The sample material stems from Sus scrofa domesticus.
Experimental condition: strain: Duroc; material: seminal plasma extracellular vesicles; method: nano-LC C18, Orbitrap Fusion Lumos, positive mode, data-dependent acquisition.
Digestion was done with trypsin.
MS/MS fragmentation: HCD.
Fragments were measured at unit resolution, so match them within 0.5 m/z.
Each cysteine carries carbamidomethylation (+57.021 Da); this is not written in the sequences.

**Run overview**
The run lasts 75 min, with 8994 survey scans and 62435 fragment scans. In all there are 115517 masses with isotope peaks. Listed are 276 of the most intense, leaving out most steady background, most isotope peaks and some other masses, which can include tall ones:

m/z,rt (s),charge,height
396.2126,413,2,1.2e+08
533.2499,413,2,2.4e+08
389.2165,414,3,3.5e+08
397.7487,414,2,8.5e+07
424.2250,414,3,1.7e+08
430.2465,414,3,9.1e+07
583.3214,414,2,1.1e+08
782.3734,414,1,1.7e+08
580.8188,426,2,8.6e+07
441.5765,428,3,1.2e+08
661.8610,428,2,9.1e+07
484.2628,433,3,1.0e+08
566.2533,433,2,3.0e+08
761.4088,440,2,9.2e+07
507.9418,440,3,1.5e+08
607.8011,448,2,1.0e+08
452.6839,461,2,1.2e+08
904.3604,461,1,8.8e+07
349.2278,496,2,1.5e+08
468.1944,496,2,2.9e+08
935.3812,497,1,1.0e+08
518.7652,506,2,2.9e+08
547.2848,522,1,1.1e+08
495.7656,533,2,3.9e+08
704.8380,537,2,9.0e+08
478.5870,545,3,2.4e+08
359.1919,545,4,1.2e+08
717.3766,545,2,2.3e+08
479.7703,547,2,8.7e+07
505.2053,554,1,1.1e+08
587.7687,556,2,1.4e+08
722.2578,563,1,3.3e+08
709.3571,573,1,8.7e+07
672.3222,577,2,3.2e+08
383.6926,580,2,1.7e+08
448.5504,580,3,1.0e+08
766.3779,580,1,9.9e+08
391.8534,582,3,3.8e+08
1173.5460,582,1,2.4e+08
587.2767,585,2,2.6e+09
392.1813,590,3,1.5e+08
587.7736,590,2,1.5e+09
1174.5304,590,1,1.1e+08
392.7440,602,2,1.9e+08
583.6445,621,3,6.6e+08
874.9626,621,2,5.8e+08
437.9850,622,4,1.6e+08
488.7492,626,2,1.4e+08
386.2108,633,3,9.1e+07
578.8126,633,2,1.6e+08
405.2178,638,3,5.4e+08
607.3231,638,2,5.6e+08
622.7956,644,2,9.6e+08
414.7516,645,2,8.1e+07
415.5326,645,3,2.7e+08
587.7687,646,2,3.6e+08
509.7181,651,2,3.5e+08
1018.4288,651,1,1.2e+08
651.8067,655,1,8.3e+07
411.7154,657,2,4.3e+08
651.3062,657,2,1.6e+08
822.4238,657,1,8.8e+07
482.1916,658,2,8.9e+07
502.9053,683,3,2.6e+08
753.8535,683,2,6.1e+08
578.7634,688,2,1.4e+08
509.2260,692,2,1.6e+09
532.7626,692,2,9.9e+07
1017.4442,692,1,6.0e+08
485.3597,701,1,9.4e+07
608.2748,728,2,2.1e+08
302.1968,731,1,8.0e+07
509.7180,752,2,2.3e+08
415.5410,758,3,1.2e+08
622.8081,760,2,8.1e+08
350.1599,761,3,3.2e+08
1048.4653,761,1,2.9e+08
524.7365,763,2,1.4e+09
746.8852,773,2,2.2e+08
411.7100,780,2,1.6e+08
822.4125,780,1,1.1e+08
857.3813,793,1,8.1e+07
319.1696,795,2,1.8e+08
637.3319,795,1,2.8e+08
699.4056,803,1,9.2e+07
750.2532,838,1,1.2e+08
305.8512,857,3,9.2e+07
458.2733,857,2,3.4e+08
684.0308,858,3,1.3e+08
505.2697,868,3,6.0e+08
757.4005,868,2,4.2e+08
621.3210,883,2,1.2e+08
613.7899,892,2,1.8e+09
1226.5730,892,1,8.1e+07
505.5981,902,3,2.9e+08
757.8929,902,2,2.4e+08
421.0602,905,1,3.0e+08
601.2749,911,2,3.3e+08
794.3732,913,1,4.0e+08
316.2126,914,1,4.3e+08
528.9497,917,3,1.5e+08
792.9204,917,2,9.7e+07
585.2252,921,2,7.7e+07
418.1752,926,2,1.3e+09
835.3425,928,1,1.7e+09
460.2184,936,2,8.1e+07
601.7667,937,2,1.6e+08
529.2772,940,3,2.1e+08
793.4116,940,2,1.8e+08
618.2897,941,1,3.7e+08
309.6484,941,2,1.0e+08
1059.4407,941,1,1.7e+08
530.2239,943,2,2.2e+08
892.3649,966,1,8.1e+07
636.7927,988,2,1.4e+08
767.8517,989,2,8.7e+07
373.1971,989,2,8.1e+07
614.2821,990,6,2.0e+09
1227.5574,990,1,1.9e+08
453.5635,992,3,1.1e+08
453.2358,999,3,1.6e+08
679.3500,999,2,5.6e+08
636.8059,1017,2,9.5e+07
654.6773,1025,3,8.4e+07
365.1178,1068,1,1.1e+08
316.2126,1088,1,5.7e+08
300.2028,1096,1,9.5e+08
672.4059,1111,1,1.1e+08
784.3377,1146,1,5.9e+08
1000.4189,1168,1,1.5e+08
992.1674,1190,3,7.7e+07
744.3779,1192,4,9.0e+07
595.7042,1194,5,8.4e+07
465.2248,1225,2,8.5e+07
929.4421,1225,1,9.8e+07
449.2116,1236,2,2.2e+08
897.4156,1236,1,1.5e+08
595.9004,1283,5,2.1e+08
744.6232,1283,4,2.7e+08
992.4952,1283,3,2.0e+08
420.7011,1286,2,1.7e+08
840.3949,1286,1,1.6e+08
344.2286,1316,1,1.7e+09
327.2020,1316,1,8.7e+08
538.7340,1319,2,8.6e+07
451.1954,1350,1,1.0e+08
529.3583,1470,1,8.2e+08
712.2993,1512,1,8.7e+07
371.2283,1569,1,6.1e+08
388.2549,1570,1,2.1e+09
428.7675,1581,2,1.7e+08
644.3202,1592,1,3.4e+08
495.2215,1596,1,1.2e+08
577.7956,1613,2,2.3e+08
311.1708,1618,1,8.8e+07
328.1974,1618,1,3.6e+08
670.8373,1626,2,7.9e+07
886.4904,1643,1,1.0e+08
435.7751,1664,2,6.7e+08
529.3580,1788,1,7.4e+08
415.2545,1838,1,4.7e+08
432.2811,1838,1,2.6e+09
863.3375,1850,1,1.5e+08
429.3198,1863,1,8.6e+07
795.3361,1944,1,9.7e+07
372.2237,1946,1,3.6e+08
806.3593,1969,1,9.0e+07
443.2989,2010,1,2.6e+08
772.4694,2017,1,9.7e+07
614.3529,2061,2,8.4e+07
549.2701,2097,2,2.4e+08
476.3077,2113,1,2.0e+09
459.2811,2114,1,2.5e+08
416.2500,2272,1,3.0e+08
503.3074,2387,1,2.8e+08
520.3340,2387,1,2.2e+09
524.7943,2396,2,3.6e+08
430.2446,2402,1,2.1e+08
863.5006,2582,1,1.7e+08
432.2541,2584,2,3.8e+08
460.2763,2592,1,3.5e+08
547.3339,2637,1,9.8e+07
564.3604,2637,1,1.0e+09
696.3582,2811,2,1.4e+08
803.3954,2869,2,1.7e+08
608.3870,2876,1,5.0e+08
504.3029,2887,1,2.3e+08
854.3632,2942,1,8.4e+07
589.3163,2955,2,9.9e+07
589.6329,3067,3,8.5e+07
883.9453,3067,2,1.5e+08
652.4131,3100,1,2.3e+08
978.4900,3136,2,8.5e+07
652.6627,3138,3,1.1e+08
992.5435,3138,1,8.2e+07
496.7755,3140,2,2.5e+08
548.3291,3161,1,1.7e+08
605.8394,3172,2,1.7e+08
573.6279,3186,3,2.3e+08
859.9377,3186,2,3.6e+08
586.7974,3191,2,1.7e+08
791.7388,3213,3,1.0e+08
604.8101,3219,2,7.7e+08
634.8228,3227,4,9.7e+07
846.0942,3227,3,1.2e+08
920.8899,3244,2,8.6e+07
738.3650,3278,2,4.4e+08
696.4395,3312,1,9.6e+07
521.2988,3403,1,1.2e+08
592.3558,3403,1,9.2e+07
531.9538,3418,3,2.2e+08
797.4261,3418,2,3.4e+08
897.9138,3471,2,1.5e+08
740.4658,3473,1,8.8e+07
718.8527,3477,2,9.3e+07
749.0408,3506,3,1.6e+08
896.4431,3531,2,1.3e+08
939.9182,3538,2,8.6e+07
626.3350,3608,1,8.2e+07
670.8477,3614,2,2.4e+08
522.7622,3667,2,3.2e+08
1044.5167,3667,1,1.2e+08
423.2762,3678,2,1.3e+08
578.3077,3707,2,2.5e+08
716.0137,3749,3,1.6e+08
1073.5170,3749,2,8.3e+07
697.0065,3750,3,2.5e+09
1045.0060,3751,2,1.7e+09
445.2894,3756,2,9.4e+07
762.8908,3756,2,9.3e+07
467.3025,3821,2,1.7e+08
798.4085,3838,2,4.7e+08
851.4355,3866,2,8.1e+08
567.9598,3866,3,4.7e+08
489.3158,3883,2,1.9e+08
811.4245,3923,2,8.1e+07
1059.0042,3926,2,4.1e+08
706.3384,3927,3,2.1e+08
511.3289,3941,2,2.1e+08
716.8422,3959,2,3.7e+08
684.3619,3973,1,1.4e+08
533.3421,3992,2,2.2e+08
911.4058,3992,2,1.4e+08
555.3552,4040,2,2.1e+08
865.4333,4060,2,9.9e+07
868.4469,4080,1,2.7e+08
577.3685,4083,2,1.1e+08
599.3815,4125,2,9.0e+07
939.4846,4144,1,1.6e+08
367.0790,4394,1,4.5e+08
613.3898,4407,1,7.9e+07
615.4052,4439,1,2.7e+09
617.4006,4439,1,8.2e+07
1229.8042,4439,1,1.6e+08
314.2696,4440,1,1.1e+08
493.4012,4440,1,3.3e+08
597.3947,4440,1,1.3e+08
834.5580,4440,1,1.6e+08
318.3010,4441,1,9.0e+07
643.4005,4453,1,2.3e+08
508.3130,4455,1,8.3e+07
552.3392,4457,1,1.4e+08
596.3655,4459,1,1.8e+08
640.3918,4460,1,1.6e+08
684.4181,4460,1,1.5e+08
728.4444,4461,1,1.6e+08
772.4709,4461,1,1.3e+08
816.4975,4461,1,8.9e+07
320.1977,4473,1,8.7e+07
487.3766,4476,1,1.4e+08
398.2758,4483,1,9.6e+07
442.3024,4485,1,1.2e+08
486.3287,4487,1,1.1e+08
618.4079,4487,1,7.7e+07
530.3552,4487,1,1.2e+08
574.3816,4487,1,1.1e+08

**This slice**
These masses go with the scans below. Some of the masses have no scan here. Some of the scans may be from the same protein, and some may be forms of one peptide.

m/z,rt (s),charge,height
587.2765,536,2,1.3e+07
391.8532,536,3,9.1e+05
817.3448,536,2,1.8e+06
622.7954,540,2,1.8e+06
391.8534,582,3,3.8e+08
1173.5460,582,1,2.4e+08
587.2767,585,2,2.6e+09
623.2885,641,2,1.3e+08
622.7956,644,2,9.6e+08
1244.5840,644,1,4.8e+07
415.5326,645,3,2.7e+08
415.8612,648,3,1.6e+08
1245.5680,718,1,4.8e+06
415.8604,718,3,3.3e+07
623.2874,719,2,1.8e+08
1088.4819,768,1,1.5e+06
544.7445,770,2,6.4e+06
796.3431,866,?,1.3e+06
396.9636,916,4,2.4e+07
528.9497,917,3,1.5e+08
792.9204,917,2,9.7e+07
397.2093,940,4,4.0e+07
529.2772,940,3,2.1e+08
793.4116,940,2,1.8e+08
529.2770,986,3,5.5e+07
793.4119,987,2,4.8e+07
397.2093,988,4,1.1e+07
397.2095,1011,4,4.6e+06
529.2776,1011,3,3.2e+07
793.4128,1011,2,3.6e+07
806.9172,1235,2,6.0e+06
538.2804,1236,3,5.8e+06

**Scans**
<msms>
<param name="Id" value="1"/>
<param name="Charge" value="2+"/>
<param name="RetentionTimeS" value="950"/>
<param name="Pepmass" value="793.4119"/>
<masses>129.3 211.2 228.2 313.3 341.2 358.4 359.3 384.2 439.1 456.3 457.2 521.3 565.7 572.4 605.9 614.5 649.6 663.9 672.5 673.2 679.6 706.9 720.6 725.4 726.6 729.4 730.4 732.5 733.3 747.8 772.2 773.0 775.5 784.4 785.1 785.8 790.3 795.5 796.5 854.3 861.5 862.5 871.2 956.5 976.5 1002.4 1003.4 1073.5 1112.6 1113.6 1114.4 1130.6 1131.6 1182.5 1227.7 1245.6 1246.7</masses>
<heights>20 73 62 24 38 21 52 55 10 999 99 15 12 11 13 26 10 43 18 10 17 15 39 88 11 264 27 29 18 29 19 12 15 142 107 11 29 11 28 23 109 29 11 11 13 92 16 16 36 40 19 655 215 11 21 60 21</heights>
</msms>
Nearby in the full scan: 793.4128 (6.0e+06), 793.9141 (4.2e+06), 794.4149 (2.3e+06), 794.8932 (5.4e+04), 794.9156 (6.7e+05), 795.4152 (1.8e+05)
Explained peaks: {"359.3": "y3", "572.4": "y5", "732.5": "y6", "861.5": "y7", "1130.6": "y10", "1245.6": "y11", "228.2": "b2", "456.3": "b4", "725.4": "b7", "854.3": "b8", "663.9": "b12++", "1112.6": "y10-H2O", "1113.6": "y10-NH3", "211.2": "b2-NH3", "313.3": "a3", "784.4": "prec-H2O++", "457.2": "b4 M+1", "733.3": "y6 M+1", "862.5": "y7 M+1", "1114.4": "y10-NH3 M+1", "1131.6": "y10 M+1", "1246.7": "y11 M+1"}
First choice: ARIN(+0.98)GPDECGRVIK, probability 99%
Protein: Major seminal plasma glycoprotein PSP-II (P35496)

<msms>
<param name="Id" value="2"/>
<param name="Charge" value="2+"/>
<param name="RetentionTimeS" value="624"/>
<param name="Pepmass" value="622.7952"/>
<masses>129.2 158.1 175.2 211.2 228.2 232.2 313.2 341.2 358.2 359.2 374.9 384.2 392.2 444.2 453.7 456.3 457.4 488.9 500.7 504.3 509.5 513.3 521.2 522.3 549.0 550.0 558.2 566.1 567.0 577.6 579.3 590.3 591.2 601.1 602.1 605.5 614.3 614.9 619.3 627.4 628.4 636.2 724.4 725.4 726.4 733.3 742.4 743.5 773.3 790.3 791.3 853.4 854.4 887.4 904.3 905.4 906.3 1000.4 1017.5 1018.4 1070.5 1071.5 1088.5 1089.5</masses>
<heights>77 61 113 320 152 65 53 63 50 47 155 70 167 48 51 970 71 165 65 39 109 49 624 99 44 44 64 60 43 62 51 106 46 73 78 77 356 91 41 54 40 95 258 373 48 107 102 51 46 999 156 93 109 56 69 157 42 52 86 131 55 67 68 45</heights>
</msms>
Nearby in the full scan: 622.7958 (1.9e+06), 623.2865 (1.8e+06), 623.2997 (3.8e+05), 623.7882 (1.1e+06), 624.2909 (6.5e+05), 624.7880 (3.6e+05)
Explained peaks: {"175.2": "y1", "232.2": "y2", "392.2": "y3", "521.2": "y4", "636.2": "y5", "733.3": "y6", "790.3": "y7", "904.3": "y8", "1017.5": "y9", "509.5": "y9++", "228.2": "b2", "341.2": "b3", "724.4": "b7", "853.4": "b8", "1070.5": "b10", "158.1": "y1-NH3", "504.3": "y4-NH3", "619.3": "y5-NH3", "773.3": "y7-NH3", "1000.4": "y9-NH3", "211.2": "b2-NH3", "313.2": "a3", "614.3": "prec-H2O++", "522.3": "y4 M+1", "791.3": "y7 M+1"}
First choice: ARINGPDECGR, probability 99%
Protein: Major seminal plasma glycoprotein PSP-II (P35496)

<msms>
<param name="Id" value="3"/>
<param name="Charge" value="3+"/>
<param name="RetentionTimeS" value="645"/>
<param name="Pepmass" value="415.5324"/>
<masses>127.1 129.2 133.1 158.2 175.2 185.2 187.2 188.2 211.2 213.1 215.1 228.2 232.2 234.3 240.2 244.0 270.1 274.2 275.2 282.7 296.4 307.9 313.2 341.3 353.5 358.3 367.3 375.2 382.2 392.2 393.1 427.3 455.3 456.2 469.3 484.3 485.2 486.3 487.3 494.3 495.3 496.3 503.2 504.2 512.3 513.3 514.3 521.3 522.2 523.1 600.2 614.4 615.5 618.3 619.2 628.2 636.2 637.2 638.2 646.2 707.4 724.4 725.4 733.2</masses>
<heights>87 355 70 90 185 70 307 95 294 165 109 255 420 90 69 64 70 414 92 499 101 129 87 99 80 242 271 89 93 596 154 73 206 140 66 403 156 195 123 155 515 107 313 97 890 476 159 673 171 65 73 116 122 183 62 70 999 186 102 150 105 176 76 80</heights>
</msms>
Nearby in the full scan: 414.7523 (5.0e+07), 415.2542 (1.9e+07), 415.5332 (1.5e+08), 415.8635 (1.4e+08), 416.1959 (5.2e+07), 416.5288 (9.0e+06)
The same neutral mass as scan 2, at another charge and at about the same time. Shared peaks include that scan's b3, b7, y1, y2, y3, y4, y5 and y6.
Explained peaks: {"175.2": "y1", "232.2": "y2", "392.2": "y3", "521.3": "y4", "636.2": "y5", "733.2": "y6", "367.3": "y6++", "228.2": "b2", "341.3": "b3", "455.3": "b4", "512.3": "b5", "724.4": "b7", "158.2": "y1-NH3", "215.1": "y2-NH3", "375.2": "y3-NH3", "211.2": "b2-NH3", "494.3": "b5-H2O", "296.4": "b6-H2O++", "313.2": "a3", "393.1": "y3 M+1", "522.2": "y4 M+1", "637.2": "y5 M+1", "725.4": "b7 M+1"}
First choice: ARINGPDECGR, probability 99%
Protein: Major seminal plasma glycoprotein PSP-II (P35496)

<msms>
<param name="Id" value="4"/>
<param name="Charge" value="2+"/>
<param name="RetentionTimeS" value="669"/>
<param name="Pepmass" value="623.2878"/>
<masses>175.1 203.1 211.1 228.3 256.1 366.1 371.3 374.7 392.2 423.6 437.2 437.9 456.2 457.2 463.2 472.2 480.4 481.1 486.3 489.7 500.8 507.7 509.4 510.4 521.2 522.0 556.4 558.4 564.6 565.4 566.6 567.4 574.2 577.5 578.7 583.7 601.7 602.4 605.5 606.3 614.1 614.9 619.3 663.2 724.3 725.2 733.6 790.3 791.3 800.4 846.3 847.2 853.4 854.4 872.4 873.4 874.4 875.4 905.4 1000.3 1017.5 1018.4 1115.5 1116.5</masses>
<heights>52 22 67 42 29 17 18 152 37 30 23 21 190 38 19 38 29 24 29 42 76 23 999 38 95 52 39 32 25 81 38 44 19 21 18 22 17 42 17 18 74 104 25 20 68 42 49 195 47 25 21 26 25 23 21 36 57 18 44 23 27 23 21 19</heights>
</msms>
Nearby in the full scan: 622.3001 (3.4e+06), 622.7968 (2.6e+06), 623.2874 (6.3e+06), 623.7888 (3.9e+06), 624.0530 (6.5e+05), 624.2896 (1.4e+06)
Against scan 2, the neutral mass is about 0.99 Da heavier. Shared peaks include that scan's b2, y1, y3, y4, y7 and y9++.
Explained peaks: {"175.1": "y1", "392.2": "y3", "521.2": "y4", "790.3": "y7", "905.4": "y8", "509.4": "y9++", "228.3": "b2", "456.2": "b4", "619.3": "y5-NH3", "1000.3": "y9-H2O", "211.1": "b2-NH3", "457.2": "b4 M+1", "791.3": "y7 M+1"}
First choice: ARIN(+0.98)GPDECGR, probability 99%
Protein: Major seminal plasma glycoprotein PSP-II (P35496)

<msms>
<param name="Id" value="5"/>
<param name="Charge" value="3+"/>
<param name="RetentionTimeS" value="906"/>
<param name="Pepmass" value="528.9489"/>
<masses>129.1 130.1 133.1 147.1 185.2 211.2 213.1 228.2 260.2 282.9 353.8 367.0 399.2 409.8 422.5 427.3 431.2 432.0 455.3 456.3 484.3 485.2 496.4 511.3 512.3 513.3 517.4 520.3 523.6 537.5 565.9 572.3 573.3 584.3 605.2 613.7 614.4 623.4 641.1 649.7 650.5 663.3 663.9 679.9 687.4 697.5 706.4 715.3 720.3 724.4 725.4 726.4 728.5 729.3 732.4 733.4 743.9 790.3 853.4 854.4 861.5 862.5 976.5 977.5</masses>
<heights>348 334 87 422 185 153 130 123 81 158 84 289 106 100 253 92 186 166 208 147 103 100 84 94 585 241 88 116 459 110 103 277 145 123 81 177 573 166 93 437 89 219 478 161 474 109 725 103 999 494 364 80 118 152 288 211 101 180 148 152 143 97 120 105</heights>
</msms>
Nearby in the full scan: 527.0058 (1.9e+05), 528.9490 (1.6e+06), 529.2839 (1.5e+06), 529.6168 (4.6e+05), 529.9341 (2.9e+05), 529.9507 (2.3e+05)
Relative to scan 1, this peptide measures about 0.98 Da lighter. The peaks in common include scan 1's y5, y6 and y7.
Explained peaks: {"147.1": "y1", "260.2": "y2", "572.3": "y5", "732.4": "y6", "861.5": "y7", "431.2": "y7++", "976.5": "y8", "537.5": "y9++", "565.9": "y10++", "455.3": "b4", "512.3": "b5", "724.4": "b7", "853.4": "b8", "427.3": "b8++", "663.3": "b12++", "720.3": "b13++", "129.1": "y1-H2O", "715.3": "y6-NH3", "211.2": "b2-NH3", "353.8": "b7-H2O++", "484.3": "a5", "228.2": "b2 or b4++", "613.7": "b11++ or y11-H2O++", "513.3": "b5 M+1", "862.5": "y7 M+1"}
First choice: ARINGPDECGRVIK, probability 99%
Protein: Major seminal plasma glycoprotein PSP-II (P35496)

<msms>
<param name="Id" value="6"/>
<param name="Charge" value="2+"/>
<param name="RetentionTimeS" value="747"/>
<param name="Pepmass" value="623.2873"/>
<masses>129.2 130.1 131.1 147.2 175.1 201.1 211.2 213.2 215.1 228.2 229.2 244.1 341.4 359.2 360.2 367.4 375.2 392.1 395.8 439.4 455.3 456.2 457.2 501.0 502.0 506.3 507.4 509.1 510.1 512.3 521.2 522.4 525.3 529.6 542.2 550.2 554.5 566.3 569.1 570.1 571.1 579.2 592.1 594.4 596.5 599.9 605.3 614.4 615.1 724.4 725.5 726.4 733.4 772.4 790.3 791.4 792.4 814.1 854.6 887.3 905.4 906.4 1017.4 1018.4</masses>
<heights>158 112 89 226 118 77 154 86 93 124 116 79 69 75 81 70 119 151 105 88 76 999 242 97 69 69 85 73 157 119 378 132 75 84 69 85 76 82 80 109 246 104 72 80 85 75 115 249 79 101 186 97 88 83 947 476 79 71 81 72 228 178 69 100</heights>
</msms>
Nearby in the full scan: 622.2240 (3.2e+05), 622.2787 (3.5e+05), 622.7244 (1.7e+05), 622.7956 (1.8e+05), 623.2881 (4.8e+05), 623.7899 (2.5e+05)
The same precursor as scan 4. Shared peaks include scan 4's b2, b4, y1, y3, y4, y7 and y8.
Explained peaks: {"175.1": "y1", "392.1": "y3", "521.2": "y4", "733.4": "y6", "367.4": "y6++", "790.3": "y7", "395.8": "y7++", "905.4": "y8", "1018.4": "y9", "228.2": "b2", "341.4": "b3", "456.2": "b4", "725.5": "b7", "215.1": "y2-NH3", "375.2": "y3-NH3", "772.4": "y7-H2O", "887.3": "y8-H2O", "211.2": "b2-NH3", "614.4": "prec-H2O++", "457.2": "b4 M+1", "522.4": "y4 M+1", "726.4": "b7 M+1", "791.4": "y7 M+1"}
First choice: ARIN(+0.98)GPDECGR, probability 99%
Protein: Major seminal plasma glycoprotein PSP-II (P35496)

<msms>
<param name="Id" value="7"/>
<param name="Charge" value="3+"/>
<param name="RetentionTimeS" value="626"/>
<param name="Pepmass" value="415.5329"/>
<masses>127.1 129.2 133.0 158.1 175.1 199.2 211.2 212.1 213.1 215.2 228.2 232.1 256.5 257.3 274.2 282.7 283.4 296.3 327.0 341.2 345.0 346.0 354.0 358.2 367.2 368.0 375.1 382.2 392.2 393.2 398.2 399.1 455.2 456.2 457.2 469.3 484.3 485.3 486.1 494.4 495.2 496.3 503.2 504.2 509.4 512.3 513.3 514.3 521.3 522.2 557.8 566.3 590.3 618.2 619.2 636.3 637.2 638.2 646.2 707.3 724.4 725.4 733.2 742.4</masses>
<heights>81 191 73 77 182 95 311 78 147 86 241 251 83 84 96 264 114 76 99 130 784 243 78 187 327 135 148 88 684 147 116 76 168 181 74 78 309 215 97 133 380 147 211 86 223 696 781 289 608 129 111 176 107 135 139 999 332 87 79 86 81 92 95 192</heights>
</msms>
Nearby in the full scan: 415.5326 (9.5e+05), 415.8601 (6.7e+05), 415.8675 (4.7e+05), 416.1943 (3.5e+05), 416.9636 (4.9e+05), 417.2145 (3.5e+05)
Same neutral mass as scan 2, in a different charge state and at about the same time. Shared peaks include scan 2's b3, b7, y1, y2, y3, y4, y5 and y9++.
Explained peaks: {"175.1": "y1", "232.1": "y2", "392.2": "y3", "521.3": "y4", "636.3": "y5", "367.2": "y6++", "509.4": "y9++", "228.2": "b2", "341.2": "b3", "455.2": "b4", "512.3": "b5", "724.4": "b7", "158.1": "y1-NH3", "215.2": "y2-NH3", "503.2": "y4-H2O", "211.2": "b2-NH3", "494.4": "b5-H2O", "296.3": "b6-H2O++", "393.2": "y3 M+1", "522.2": "y4 M+1", "637.2": "y5 M+1"}
First choice: ARINGPDECGR, probability 99%
Protein: Major seminal plasma glycoprotein PSP-II (P35496)

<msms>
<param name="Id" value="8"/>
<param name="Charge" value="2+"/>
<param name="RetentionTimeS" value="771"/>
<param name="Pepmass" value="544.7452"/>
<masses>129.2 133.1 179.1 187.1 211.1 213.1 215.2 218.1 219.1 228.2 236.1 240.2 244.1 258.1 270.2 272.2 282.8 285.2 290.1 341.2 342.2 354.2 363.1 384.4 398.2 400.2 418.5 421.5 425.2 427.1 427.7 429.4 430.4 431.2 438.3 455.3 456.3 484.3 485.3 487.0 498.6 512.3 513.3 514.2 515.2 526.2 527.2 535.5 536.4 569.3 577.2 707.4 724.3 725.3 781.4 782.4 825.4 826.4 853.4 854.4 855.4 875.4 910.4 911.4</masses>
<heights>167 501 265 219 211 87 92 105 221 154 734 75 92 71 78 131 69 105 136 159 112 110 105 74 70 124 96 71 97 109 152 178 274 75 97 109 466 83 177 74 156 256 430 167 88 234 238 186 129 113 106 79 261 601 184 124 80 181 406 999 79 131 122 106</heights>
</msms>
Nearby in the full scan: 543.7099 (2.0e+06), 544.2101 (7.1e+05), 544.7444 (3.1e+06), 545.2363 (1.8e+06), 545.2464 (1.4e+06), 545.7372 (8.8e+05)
Against scan 3, the neutral mass is about 156.10 Da lighter. The peaks in common include that scan's b2, b3, b4, b5 and b7. Shifted by that mass: scan 3's y3 to 236.1 (y2 here), y6 to 577.2 (y5 here).
Explained peaks: {"236.1": "y2", "577.2": "y5", "228.2": "b2", "341.2": "b3", "455.3": "b4", "512.3": "b5", "724.3": "b7", "853.4": "b8", "218.1": "y2-H2O", "211.1": "b2-NH3", "438.3": "b4-NH3", "707.4": "b7-NH3", "825.4": "a8"}
First choice: ARINGPDECG, probability 99%
Protein: Major seminal plasma glycoprotein PSP-II (P35496)

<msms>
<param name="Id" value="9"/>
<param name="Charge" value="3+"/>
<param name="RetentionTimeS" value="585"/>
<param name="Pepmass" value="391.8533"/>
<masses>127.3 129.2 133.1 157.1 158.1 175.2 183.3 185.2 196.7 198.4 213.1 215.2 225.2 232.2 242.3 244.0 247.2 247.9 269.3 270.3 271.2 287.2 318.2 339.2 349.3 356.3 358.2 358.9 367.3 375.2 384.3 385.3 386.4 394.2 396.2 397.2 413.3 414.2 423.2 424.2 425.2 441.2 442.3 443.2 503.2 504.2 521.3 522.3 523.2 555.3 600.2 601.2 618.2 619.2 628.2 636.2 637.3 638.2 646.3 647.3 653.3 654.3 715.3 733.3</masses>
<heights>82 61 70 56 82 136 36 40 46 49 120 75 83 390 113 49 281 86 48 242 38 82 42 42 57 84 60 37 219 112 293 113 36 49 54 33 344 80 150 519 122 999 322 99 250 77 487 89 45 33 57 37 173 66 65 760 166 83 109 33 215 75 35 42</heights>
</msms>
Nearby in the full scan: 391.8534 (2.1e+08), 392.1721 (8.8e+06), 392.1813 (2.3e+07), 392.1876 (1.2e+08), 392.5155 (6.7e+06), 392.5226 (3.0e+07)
Relative to scan 3, the neutral mass is about 71.04 Da lighter. Recurring here: scan 3's y1, y2, y4, y5 and y6. Shifted by that mass: that scan's b4 to 384.3 (b3 here), b5 to 441.2 (b4 here), b7 to 653.3 (b6 here).
Explained peaks: {"175.2": "y1", "232.2": "y2", "521.3": "y4", "636.2": "y5", "733.3": "y6", "384.3": "b3", "441.2": "b4", "653.3": "b6", "158.1": "y1-NH3", "375.2": "y3-NH3", "503.2": "y4-H2O", "618.2": "y5-H2O", "715.3": "y6-H2O", "423.2": "b4-H2O", "424.2": "b4-NH3", "129.2": "a1", "242.3": "a2", "356.3": "a3", "413.3": "a4", "367.3": "y6++ or b3-NH3", "425.2": "b4-NH3 M+1", "442.3": "b4 M+1", "522.3": "y4 M+1", "637.3": "y5 M+1", "654.3": "b6 M+1"}
First choice: RINGPDECGR, probability 99%
Protein: Major seminal plasma glycoprotein PSP-II (P35496)

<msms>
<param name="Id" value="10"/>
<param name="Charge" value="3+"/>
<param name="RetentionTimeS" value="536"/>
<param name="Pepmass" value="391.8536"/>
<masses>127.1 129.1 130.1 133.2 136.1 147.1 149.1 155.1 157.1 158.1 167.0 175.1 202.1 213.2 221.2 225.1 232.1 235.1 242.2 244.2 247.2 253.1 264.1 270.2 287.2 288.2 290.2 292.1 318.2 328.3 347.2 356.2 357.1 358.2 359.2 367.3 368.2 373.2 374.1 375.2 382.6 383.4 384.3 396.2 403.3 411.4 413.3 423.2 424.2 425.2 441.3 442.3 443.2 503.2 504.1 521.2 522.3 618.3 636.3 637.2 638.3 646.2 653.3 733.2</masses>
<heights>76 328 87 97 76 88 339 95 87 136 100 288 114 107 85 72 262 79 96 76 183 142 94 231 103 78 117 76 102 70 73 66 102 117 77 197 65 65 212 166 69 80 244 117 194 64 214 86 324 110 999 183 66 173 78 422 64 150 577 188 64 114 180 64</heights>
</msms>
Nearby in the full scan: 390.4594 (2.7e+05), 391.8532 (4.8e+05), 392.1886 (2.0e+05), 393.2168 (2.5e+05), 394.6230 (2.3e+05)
Same precursor as scan 9. The peaks in common include that scan's b3, b4, b6, y1, y2, y4, y5 and y6.
Explained peaks: {"175.1": "y1", "232.1": "y2", "521.2": "y4", "636.3": "y5", "733.2": "y6", "270.2": "b2", "384.3": "b3", "441.3": "b4", "221.2": "b4++", "653.3": "b6", "157.1": "y1-H2O", "158.1": "y1-NH3", "503.2": "y4-H2O", "253.1": "b2-NH3", "423.2": "b4-H2O", "424.2": "b4-NH3", "129.1": "a1", "242.2": "a2", "356.2": "a3", "367.3": "y6++ or b3-NH3", "425.2": "b4-NH3 M+1", "442.3": "b4 M+1", "504.1": "y4-H2O M+1", "522.3": "y4 M+1", "637.2": "y5 M+1"}
First choice: RINGPDECGR, probability 99%
Protein: Major seminal plasma glycoprotein PSP-II (P35496)

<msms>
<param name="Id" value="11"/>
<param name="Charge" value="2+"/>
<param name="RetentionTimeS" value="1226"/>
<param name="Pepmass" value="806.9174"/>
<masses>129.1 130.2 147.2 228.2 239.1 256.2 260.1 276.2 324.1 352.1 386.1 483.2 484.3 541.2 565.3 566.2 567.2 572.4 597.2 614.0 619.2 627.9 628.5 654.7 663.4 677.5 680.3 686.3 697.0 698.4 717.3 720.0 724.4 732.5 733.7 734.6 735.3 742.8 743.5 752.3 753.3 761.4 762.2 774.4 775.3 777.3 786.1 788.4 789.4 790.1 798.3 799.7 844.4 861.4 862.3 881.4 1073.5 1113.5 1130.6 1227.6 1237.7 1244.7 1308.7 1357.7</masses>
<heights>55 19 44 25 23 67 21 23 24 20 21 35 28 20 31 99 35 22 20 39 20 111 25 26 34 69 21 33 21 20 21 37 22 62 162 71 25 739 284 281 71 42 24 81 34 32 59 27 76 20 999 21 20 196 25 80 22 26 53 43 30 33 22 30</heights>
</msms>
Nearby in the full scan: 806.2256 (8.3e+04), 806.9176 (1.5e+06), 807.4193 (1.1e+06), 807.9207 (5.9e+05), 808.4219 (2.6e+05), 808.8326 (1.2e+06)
Relative to scan 5, this peptide measures about 28.00 Da heavier. Shared peaks include scan 5's y1, y2, y5, y6, y7 and y10++. Moved by the same mass: that scan's b4 to 483.2, b7 to 752.3, b8 to 881.4.
Explained peaks: {"147.2": "y1", "260.1": "y2", "572.4": "y5", "732.5": "y6", "861.4": "y7", "1073.5": "y9", "1130.6": "y10", "566.2": "y10++", "1244.7": "y11", "1357.7": "y12", "256.2": "b2", "483.2": "b4", "752.3": "b7", "881.4": "b8", "627.9": "b11++", "733.7": "b13++", "129.1": "y1-H2O", "844.4": "y7-NH3", "1113.5": "y10-NH3", "1227.6": "y11-NH3", "239.1": "b2-NH3", "352.1": "b3-NH3", "619.2": "b6-H2O", "735.3": "b7-NH3", "228.2": "a2", "798.3": "prec-H2O++", "753.3": "b7 M+1", "862.3": "y7 M+1"}
First choice: (+27.99)-ARINGPDECGRVIK, probability 85%; something unlisted, probability 15%
Protein: Major seminal plasma glycoprotein PSP-II (P35496)

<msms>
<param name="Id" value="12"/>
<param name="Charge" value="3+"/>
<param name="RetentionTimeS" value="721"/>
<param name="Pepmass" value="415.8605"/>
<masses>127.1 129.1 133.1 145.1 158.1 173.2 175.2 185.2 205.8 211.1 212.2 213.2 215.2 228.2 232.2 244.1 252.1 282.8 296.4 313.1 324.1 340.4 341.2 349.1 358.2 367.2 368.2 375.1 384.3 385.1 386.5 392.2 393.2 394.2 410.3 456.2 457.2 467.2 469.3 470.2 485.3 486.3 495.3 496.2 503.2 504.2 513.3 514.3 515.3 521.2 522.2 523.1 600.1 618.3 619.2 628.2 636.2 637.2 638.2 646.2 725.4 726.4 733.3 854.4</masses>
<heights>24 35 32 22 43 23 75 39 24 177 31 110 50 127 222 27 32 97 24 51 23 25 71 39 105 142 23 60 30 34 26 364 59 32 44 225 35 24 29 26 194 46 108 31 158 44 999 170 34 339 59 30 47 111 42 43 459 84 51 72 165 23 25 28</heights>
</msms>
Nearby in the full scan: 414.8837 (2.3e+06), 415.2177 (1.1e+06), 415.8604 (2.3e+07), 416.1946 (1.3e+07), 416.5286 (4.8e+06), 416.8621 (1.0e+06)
The same neutral mass as scan 6, at another charge and at about the same time. Shared peaks include scan 6's b3, b4, b7, y1, y3, y4, y6 and y6++.
Explained peaks: {"175.2": "y1", "232.2": "y2", "392.2": "y3", "521.2": "y4", "636.2": "y5", "733.3": "y6", "367.2": "y6++", "228.2": "b2", "341.2": "b3", "456.2": "b4", "513.3": "b5", "725.4": "b7", "854.4": "b8", "158.1": "y1-NH3", "215.2": "y2-NH3", "375.1": "y3-NH3", "503.2": "y4-H2O", "618.3": "y5-H2O", "358.2": "y6-H2O++", "211.1": "b2-NH3", "495.3": "b5-H2O", "485.3": "a5", "393.2": "y3 M+1", "457.2": "b4 M+1", "514.3": "b5 M+1", "522.2": "y4 M+1", "637.2": "y5 M+1", "726.4": "b7 M+1"}
First choice: ARIN(+0.98)GPDECGR, probability 98%
Protein: Major seminal plasma glycoprotein PSP-II (P35496)

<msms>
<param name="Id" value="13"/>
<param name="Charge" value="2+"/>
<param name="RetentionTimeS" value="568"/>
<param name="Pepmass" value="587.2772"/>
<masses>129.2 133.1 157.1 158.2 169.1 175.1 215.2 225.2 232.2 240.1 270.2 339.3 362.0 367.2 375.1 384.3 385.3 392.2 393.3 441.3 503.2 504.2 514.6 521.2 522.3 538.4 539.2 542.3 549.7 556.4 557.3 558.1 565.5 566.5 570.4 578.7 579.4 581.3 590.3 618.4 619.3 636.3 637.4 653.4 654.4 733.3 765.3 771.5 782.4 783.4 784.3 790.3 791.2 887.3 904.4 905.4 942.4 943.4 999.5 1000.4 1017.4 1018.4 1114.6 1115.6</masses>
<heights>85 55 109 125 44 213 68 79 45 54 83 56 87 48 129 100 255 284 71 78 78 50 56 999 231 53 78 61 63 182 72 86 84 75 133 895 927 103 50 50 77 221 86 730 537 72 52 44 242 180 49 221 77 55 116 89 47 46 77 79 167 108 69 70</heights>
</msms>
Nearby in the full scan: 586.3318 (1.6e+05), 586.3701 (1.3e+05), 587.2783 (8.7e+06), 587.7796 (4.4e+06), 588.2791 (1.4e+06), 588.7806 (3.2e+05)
The same neutral mass as scan 10, in a different charge state. Shared peaks include scan 10's b3, b4, b6, y1, y2, y4, y5 and y6.
Explained peaks: {"175.1": "y1", "232.2": "y2", "392.2": "y3", "521.2": "y4", "636.3": "y5", "733.3": "y6", "790.3": "y7", "904.4": "y8", "1017.4": "y9", "270.2": "b2", "384.3": "b3", "441.3": "b4", "538.4": "b5", "653.4": "b6", "782.4": "b7", "942.4": "b8", "157.1": "y1-H2O", "158.2": "y1-NH3", "215.2": "y2-NH3", "375.1": "y3-NH3", "503.2": "y4-H2O", "618.4": "y5-H2O", "619.3": "y5-NH3", "887.3": "y8-NH3", "1000.4": "y9-NH3", "367.2": "b3-NH3", "765.3": "b7-NH3", "129.2": "a1", "578.7": "prec-H2O++", "393.3": "y3 M+1", "522.3": "y4 M+1", "637.4": "y5 M+1", "791.2": "y7 M+1", "1018.4": "y9 M+1"}
First choice: RINGPDECGR, probability 99%
Protein: Major seminal plasma glycoprotein PSP-II (P35496)

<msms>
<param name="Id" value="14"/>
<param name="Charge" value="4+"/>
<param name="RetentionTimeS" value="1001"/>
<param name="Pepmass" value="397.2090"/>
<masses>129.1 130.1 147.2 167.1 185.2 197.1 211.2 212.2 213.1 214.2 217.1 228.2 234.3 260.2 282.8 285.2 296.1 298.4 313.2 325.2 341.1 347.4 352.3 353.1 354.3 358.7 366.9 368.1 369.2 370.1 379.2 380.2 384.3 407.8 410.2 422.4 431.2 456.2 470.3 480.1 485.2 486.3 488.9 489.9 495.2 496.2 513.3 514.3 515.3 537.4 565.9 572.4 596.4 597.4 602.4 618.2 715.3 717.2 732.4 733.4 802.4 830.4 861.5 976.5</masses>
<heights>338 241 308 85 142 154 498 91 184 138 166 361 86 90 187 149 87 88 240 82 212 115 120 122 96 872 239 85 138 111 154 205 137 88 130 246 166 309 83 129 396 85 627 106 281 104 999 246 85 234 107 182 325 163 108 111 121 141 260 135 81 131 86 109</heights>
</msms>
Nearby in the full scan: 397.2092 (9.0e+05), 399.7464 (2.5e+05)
Same neutral mass as scan 1, in a different charge state. The peaks in common include that scan's b2, b4, y5, y6 and y7.
Explained peaks: {"147.2": "y1", "260.2": "y2", "572.4": "y5", "732.4": "y6", "366.9": "y6++", "861.5": "y7", "431.2": "y7++", "976.5": "y8", "488.9": "y8++", "537.4": "y9++", "358.7": "y9+++", "565.9": "y10++", "228.2": "b2", "341.1": "b3", "456.2": "b4", "513.3": "b5", "129.1": "y1-H2O", "211.2": "b2-NH3", "495.2": "b5-H2O", "313.2": "a3", "514.3": "b5 M+1", "733.4": "y6 M+1"}
First choice: ARIN(+0.98)GPDECGRVIK, probability 95%
Protein: Major seminal plasma glycoprotein PSP-II (P35496)

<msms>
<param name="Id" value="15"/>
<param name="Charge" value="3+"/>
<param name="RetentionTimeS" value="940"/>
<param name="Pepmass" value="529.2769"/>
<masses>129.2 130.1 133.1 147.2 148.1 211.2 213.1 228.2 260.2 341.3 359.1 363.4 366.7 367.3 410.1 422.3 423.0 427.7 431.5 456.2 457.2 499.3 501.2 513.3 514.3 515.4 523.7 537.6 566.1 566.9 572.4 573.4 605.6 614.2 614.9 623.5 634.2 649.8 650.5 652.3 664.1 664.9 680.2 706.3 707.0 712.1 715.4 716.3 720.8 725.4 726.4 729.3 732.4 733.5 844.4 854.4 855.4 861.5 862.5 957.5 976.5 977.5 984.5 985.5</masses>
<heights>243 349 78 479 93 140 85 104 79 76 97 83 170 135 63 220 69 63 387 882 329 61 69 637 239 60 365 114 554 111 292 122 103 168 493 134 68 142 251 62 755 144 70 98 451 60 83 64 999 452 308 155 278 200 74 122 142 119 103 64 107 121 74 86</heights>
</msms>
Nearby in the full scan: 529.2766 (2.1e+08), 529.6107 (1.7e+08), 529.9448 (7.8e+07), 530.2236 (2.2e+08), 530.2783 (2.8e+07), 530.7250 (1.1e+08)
The same neutral mass as scan 1, in a different charge state and at about the same time. Recurring here: that scan's b2, b4, b7, b8, b12++, y5, y6 and y7.
Explained peaks: {"147.2": "y1", "260.2": "y2", "572.4": "y5", "732.4": "y6", "861.5": "y7", "431.5": "y7++", "976.5": "y8", "537.6": "y9++", "566.1": "y10++", "623.5": "y11++", "680.2": "y12++", "228.2": "b2", "456.2": "b4", "513.3": "b5", "725.4": "b7", "363.4": "b7++", "854.4": "b8", "427.7": "b8++", "664.1": "b12++", "720.8": "b13++", "129.2": "y1-H2O", "130.1": "y1-NH3", "715.4": "y6-NH3", "844.4": "y7-NH3", "422.3": "y7-H2O++", "211.2": "b2-NH3", "614.2": "b11++ or y11-H2O++", "457.2": "b4 M+1", "514.3": "b5 M+1", "573.4": "y5 M+1"}
First choice: ARIN(+0.98)GPDECGRVIK, probability 99%
Protein: Major seminal plasma glycoprotein PSP-II (P35496)

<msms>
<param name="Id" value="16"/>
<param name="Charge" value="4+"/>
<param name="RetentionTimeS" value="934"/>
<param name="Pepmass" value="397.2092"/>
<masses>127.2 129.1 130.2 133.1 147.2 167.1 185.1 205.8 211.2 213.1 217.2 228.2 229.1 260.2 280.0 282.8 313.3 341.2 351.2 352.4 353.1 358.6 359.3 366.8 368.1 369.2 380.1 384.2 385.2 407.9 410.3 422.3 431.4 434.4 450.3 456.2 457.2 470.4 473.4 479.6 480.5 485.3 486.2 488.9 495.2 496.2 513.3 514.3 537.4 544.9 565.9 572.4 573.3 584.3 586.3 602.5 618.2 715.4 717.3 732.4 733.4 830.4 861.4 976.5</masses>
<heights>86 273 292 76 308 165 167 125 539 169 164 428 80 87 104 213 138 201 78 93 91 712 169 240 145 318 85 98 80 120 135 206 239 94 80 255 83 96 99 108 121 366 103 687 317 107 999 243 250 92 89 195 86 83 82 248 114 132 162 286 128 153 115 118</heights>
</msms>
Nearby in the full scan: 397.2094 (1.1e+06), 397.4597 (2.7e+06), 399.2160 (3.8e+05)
The same precursor as scan 14. Shared peaks include that scan's y6++, y7, y7++, y8, y8++, y9++, y9+++ and y10++.
Explained peaks: {"147.2": "y1", "260.2": "y2", "572.4": "y5", "732.4": "y6", "366.8": "y6++", "861.4": "y7", "431.4": "y7++", "976.5": "y8", "488.9": "y8++", "537.4": "y9++", "358.6": "y9+++", "565.9": "y10++", "228.2": "b2", "341.2": "b3", "456.2": "b4", "513.3": "b5", "129.1": "y1-H2O", "715.4": "y6-NH3", "211.2": "b2-NH3", "495.2": "b5-H2O", "313.3": "a3", "485.3": "a5", "457.2": "b4 M+1", "496.2": "b5-H2O M+1", "514.3": "b5 M+1", "573.3": "y5 M+1", "733.4": "y6 M+1"}
First choice: ARIN(+0.98)GPDECGRVIK, probability 98%
Protein: Major seminal plasma glycoprotein PSP-II (P35496)

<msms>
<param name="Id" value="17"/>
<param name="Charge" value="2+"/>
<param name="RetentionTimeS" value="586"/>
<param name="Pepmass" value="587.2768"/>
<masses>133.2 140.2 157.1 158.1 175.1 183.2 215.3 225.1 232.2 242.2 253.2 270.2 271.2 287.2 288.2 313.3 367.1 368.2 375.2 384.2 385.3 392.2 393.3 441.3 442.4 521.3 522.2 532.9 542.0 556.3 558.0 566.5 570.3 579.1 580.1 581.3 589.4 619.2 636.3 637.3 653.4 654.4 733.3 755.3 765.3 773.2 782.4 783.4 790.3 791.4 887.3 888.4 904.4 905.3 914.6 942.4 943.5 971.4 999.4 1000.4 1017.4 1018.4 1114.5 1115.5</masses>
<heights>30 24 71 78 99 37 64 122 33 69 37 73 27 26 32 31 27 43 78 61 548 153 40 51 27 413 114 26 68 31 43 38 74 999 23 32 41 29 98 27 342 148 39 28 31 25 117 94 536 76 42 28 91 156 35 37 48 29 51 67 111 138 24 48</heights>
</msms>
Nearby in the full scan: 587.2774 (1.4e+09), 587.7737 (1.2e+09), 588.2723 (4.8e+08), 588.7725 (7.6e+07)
The same neutral mass as scan 10, at another charge. Shared peaks include scan 10's b3, b4, b6, y1, y2, y4, y5 and y6.
Explained peaks: {"175.1": "y1", "232.2": "y2", "392.2": "y3", "521.3": "y4", "636.3": "y5", "733.3": "y6", "790.3": "y7", "904.4": "y8", "1017.4": "y9", "270.2": "b2", "384.2": "b3", "441.3": "b4", "653.4": "b6", "782.4": "b7", "942.4": "b8", "157.1": "y1-H2O", "158.1": "y1-NH3", "375.2": "y3-NH3", "619.2": "y5-NH3", "773.2": "y7-NH3", "1000.4": "y9-NH3", "253.2": "b2-NH3", "765.3": "b7-NH3", "242.2": "a2", "393.3": "y3 M+1", "522.2": "y4 M+1", "637.3": "y5 M+1", "654.4": "b6 M+1", "791.4": "y7 M+1"}
First choice: RINGPDECGR, probability 99%
Protein: Major seminal plasma glycoprotein PSP-II (P35496)

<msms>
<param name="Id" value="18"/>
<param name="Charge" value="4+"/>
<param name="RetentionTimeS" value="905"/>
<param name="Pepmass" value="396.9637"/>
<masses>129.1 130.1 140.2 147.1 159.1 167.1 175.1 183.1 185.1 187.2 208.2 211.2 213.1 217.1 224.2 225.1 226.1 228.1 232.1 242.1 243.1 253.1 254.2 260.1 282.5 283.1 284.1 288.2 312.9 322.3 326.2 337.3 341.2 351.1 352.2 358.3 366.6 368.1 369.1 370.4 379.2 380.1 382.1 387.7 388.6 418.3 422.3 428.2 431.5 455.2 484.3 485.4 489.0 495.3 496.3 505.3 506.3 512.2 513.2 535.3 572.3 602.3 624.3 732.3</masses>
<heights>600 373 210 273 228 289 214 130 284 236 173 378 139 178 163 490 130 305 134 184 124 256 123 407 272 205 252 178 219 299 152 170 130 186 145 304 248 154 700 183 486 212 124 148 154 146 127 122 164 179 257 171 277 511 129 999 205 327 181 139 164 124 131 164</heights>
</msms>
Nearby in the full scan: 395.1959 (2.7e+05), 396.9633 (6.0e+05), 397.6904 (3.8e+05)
The same neutral mass as scan 5, in a different charge state and at about the same time. The peaks in common include that scan's b4, b5, y1, y2, y5, y6 and y7++.
Explained peaks: {"147.1": "y1", "260.1": "y2", "572.3": "y5", "732.3": "y6", "431.5": "y7++", "489.0": "y8++", "505.3": "y13+++", "228.1": "b2", "341.2": "b3", "455.2": "b4", "512.2": "b5", "129.1": "y1-H2O", "495.3": "b5-NH3", "496.3": "b5-NH3 M+1"}
First choice: ARINGPDECGRVIK, probability 99%
Protein: Major seminal plasma glycoprotein PSP-II (P35496)

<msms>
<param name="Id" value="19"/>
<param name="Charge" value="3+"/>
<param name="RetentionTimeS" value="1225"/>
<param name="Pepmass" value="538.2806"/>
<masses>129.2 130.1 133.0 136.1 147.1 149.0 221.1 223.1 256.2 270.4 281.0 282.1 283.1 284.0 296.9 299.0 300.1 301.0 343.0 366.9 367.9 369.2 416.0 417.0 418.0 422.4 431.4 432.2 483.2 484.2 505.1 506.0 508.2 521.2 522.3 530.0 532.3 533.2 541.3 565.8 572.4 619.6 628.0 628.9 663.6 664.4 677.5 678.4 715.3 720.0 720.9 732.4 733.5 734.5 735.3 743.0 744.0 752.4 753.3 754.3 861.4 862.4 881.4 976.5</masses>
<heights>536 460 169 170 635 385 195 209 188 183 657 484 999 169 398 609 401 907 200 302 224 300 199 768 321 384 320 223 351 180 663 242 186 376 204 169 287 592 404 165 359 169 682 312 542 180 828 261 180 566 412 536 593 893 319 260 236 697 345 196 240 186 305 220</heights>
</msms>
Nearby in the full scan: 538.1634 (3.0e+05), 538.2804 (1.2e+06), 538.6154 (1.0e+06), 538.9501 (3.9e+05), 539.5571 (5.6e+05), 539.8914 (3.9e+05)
The same neutral mass as scan 11, at another charge and at about the same time. Shared peaks include scan 11's b7, b8, b11++, y1, y5, y6, y7 and y10++.
Explained peaks: {"147.1": "y1", "572.4": "y5", "732.4": "y6", "861.4": "y7", "431.4": "y7++", "976.5": "y8", "565.8": "y10++", "256.2": "b2", "369.2": "b3", "483.2": "b4", "752.4": "b7", "881.4": "b8", "521.2": "b9++", "628.0": "b11++", "677.5": "b12++", "715.3": "y6-NH3", "532.3": "prec-H2O+++", "753.3": "b7 M+1"}
First choice: (+27.99)-ARINGPDECGRVIK, probability 85%; something unlisted, probability 15%
Protein: Major seminal plasma glycoprotein PSP-II (P35496)

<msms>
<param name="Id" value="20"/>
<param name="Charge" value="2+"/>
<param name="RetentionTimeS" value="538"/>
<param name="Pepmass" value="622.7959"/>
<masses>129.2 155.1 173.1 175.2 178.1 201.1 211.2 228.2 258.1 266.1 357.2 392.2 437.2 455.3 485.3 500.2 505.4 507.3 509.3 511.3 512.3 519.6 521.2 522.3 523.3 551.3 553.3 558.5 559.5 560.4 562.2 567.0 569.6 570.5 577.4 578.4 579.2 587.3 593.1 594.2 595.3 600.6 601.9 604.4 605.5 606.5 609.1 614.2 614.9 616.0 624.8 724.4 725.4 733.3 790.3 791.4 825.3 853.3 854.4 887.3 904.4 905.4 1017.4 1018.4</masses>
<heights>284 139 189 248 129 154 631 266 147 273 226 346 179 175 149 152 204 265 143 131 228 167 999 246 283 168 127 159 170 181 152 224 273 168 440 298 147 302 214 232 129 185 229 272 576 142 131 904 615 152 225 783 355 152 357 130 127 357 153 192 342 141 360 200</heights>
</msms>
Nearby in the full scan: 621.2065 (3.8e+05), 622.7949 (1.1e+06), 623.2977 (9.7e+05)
The same neutral mass as scan 7, at another charge. The peaks in common include that scan's b2, b4, b5, b7, y1, y3, y4 and y9++.
Explained peaks: {"175.2": "y1", "392.2": "y3", "521.2": "y4", "733.3": "y6", "790.3": "y7", "904.4": "y8", "1017.4": "y9", "509.3": "y9++", "587.3": "y10++", "228.2": "b2", "455.3": "b4", "512.3": "b5", "724.4": "b7", "853.3": "b8", "887.3": "y8-NH3", "211.2": "b2-NH3", "437.2": "b4-H2O", "614.2": "prec-H2O++", "522.3": "y4 M+1", "725.4": "b7 M+1", "791.4": "y7 M+1", "854.4": "b8 M+1", "905.4": "y8 M+1", "1018.4": "y9 M+1"}
First choice: ARINGPDECGR, probability 99%
Protein: Major seminal plasma glycoprotein PSP-II (P35496)

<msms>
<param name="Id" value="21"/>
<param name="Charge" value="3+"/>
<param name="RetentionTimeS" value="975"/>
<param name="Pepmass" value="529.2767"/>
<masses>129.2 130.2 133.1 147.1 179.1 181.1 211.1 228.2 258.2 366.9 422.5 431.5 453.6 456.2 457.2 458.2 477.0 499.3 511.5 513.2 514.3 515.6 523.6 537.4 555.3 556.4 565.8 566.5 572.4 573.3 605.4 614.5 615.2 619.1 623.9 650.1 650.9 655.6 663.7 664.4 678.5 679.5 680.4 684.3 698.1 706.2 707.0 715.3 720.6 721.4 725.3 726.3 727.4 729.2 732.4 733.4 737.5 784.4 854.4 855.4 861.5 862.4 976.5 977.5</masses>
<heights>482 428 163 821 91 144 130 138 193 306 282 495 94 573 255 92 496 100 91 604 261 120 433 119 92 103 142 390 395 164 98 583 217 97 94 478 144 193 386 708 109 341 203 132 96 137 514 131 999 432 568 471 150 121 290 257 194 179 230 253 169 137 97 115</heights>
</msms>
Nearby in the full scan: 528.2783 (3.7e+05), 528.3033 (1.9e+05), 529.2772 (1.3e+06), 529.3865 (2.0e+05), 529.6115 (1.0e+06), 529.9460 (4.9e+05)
The same neutral mass as scan 16, in a different charge state. The peaks in common include that scan's y5, y6, y6++, y7, y7++, y8, y9++ and y10++.
Explained peaks: {"147.1": "y1", "258.2": "y4++", "572.4": "y5", "732.4": "y6", "366.9": "y6++", "861.5": "y7", "431.5": "y7++", "976.5": "y8", "537.4": "y9++", "565.8": "y10++", "228.2": "b2", "456.2": "b4", "513.2": "b5", "725.3": "b7", "854.4": "b8", "614.5": "b11++", "663.7": "b12++", "720.6": "b13++", "129.2": "y1-H2O", "555.3": "y5-NH3", "211.1": "b2-NH3", "605.4": "b11-H2O++", "523.6": "prec-H2O+++", "514.3": "b5 M+1", "573.3": "y5 M+1"}
First choice: ARIN(+0.98)GPDECGRVIK, probability 98%
Protein: Major seminal plasma glycoprotein PSP-II (P35496)

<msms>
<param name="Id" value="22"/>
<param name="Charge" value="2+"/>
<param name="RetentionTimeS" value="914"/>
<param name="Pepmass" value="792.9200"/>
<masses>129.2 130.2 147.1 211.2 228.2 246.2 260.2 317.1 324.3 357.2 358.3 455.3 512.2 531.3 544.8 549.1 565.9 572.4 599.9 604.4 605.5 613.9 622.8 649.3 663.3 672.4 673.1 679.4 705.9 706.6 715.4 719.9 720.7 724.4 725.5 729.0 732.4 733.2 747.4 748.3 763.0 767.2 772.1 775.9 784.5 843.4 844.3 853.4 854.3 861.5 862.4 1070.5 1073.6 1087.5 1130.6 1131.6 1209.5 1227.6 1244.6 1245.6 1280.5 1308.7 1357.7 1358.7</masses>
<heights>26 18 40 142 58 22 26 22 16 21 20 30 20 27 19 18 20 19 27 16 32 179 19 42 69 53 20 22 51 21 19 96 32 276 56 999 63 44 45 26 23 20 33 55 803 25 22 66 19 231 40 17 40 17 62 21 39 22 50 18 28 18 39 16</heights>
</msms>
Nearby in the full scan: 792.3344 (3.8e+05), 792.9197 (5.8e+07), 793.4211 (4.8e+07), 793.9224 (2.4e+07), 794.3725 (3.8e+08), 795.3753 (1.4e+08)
The same neutral mass as scan 18, in a different charge state and at about the same time. The peaks in common include scan 18's b2, b4, y1, y2, y5 and y6.
Explained peaks: {"147.1": "y1", "260.2": "y2", "572.4": "y5", "732.4": "y6", "861.5": "y7", "1073.6": "y9", "1130.6": "y10", "1244.6": "y11", "1357.7": "y12", "679.4": "y12++", "228.2": "b2", "455.3": "b4", "724.4": "b7", "853.4": "b8", "1070.5": "b10", "663.3": "b12++", "719.9": "b13++", "129.2": "y1-H2O", "843.4": "y7-H2O", "1227.6": "y11-NH3", "211.2": "b2-NH3", "324.3": "b3-NH3", "1209.5": "b11-NH3", "613.9": "b11++ or y11-H2O++", "725.5": "b7 M+1", "854.3": "b8 M+1", "862.4": "y7 M+1", "1131.6": "y10 M+1", "1245.6": "y11 M+1", "1358.7": "y12 M+1"}
First choice: ARINGPDECGRVIK, probability 99%
Protein: Major seminal plasma glycoprotein PSP-II (P35496)

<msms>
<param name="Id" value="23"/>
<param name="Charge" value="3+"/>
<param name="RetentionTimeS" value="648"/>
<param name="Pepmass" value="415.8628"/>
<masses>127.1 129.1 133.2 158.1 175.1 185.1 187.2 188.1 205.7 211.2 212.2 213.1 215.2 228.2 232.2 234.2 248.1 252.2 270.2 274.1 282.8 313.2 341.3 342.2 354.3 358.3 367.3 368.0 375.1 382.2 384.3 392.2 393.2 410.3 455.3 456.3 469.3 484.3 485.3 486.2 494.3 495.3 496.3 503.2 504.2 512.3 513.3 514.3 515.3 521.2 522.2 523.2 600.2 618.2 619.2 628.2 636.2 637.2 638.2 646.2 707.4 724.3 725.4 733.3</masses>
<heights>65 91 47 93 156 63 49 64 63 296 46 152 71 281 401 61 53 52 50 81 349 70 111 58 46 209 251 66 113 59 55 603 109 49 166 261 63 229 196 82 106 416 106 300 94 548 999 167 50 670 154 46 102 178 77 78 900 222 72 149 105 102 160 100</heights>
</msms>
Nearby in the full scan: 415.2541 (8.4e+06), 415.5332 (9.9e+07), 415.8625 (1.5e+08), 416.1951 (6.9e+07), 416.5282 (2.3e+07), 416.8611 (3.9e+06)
Same neutral mass as scan 4, at another charge and at about the same time. Recurring here: that scan's b2, b4, y1, y3 and y4.
Explained peaks: {"175.1": "y1", "232.2": "y2", "392.2": "y3", "521.2": "y4", "636.2": "y5", "733.3": "y6", "367.3": "y6++", "228.2": "b2", "341.3": "b3", "456.3": "b4", "513.3": "b5", "725.4": "b7", "158.1": "y1-NH3", "215.2": "y2-NH3", "375.1": "y3-NH3", "503.2": "y4-H2O", "618.2": "y5-H2O", "358.3": "y6-H2O++", "495.3": "b5-H2O", "707.4": "b7-H2O", "313.2": "a3", "393.2": "y3 M+1", "496.3": "b5-H2O M+1", "514.3": "b5 M+1", "522.2": "y4 M+1", "637.2": "y5 M+1"}
First choice: ARIN(+0.98)GPDECGR, probability 90%
Protein: Major seminal plasma glycoprotein PSP-II (P35496)

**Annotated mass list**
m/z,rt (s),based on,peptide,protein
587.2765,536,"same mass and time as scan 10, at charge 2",RINGPDECGR,Major seminal plasma glycoprotein PSP-II (P35496)
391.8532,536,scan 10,RINGPDECGR,Major seminal plasma glycoprotein PSP-II (P35496)
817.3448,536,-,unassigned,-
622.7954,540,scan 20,ARINGPDECGR,Major seminal plasma glycoprotein PSP-II (P35496)
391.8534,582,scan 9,RINGPDECGR,Major seminal plasma glycoprotein PSP-II (P35496)
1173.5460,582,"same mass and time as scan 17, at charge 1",RINGPDECGR,Major seminal plasma glycoprotein PSP-II (P35496)
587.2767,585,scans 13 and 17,RINGPDECGR,Major seminal plasma glycoprotein PSP-II (P35496)
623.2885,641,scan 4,ARIN(+0.98)GPDECGR,Major seminal plasma glycoprotein PSP-II (P35496)
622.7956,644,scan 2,ARINGPDECGR,Major seminal plasma glycoprotein PSP-II (P35496)
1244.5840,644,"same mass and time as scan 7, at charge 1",ARINGPDECGR,Major seminal plasma glycoprotein PSP-II (P35496)
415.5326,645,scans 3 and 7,ARINGPDECGR,Major seminal plasma glycoprotein PSP-II (P35496)
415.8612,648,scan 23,ARIN(+0.98)GPDECGR,Major seminal plasma glycoprotein PSP-II (P35496)
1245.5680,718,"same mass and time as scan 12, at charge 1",ARIN(+0.98)GPDECGR,Major seminal plasma glycoprotein PSP-II (P35496)
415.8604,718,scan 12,ARIN(+0.98)GPDECGR,Major seminal plasma glycoprotein PSP-II (P35496)
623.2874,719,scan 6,ARIN(+0.98)GPDECGR,Major seminal plasma glycoprotein PSP-II (P35496)
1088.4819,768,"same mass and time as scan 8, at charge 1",ARINGPDECG,Major seminal plasma glycoprotein PSP-II (P35496)
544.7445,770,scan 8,ARINGPDECG,Major seminal plasma glycoprotein PSP-II (P35496)
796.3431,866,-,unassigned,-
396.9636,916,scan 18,ARINGPDECGRVIK,Major seminal plasma glycoprotein PSP-II (P35496)
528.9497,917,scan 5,ARINGPDECGRVIK,Major seminal plasma glycoprotein PSP-II (P35496)
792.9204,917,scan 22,ARINGPDECGRVIK,Major seminal plasma glycoprotein PSP-II (P35496)
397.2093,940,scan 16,ARIN(+0.98)GPDECGRVIK,Major seminal plasma glycoprotein PSP-II (P35496)
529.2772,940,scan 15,ARIN(+0.98)GPDECGRVIK,Major seminal plasma glycoprotein PSP-II (P35496)
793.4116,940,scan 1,ARIN(+0.98)GPDECGRVIK,Major seminal plasma glycoprotein PSP-II (P35496)
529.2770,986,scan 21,ARIN(+0.98)GPDECGRVIK,Major seminal plasma glycoprotein PSP-II (P35496)
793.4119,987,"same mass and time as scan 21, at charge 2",ARIN(+0.98)GPDECGRVIK,Major seminal plasma glycoprotein PSP-II (P35496)
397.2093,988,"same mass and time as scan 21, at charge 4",ARIN(+0.98)GPDECGRVIK,Major seminal plasma glycoprotein PSP-II (P35496)
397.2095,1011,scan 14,ARIN(+0.98)GPDECGRVIK,Major seminal plasma glycoprotein PSP-II (P35496)
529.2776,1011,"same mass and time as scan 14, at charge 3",ARIN(+0.98)GPDECGRVIK,Major seminal plasma glycoprotein PSP-II (P35496)
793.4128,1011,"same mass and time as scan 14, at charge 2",ARIN(+0.98)GPDECGRVIK,Major seminal plasma glycoprotein PSP-II (P35496)
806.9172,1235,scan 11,(+27.99)-ARINGPDECGRVIK,Major seminal plasma glycoprotein PSP-II (P35496)
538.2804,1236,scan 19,(+27.99)-ARINGPDECGRVIK,Major seminal plasma glycoprotein PSP-II (P35496)

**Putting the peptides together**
- Scans 1, 2, 3, 4, 5, 6, 7, 8, 9, 10, 11, 12, 13, 14, 15, 16, 17, 18, 19, 20, 21, 22 and 23: 4 peptides of Major seminal plasma glycoprotein PSP-II (P35496). These scans cover residues 22-35 of its 137 residues.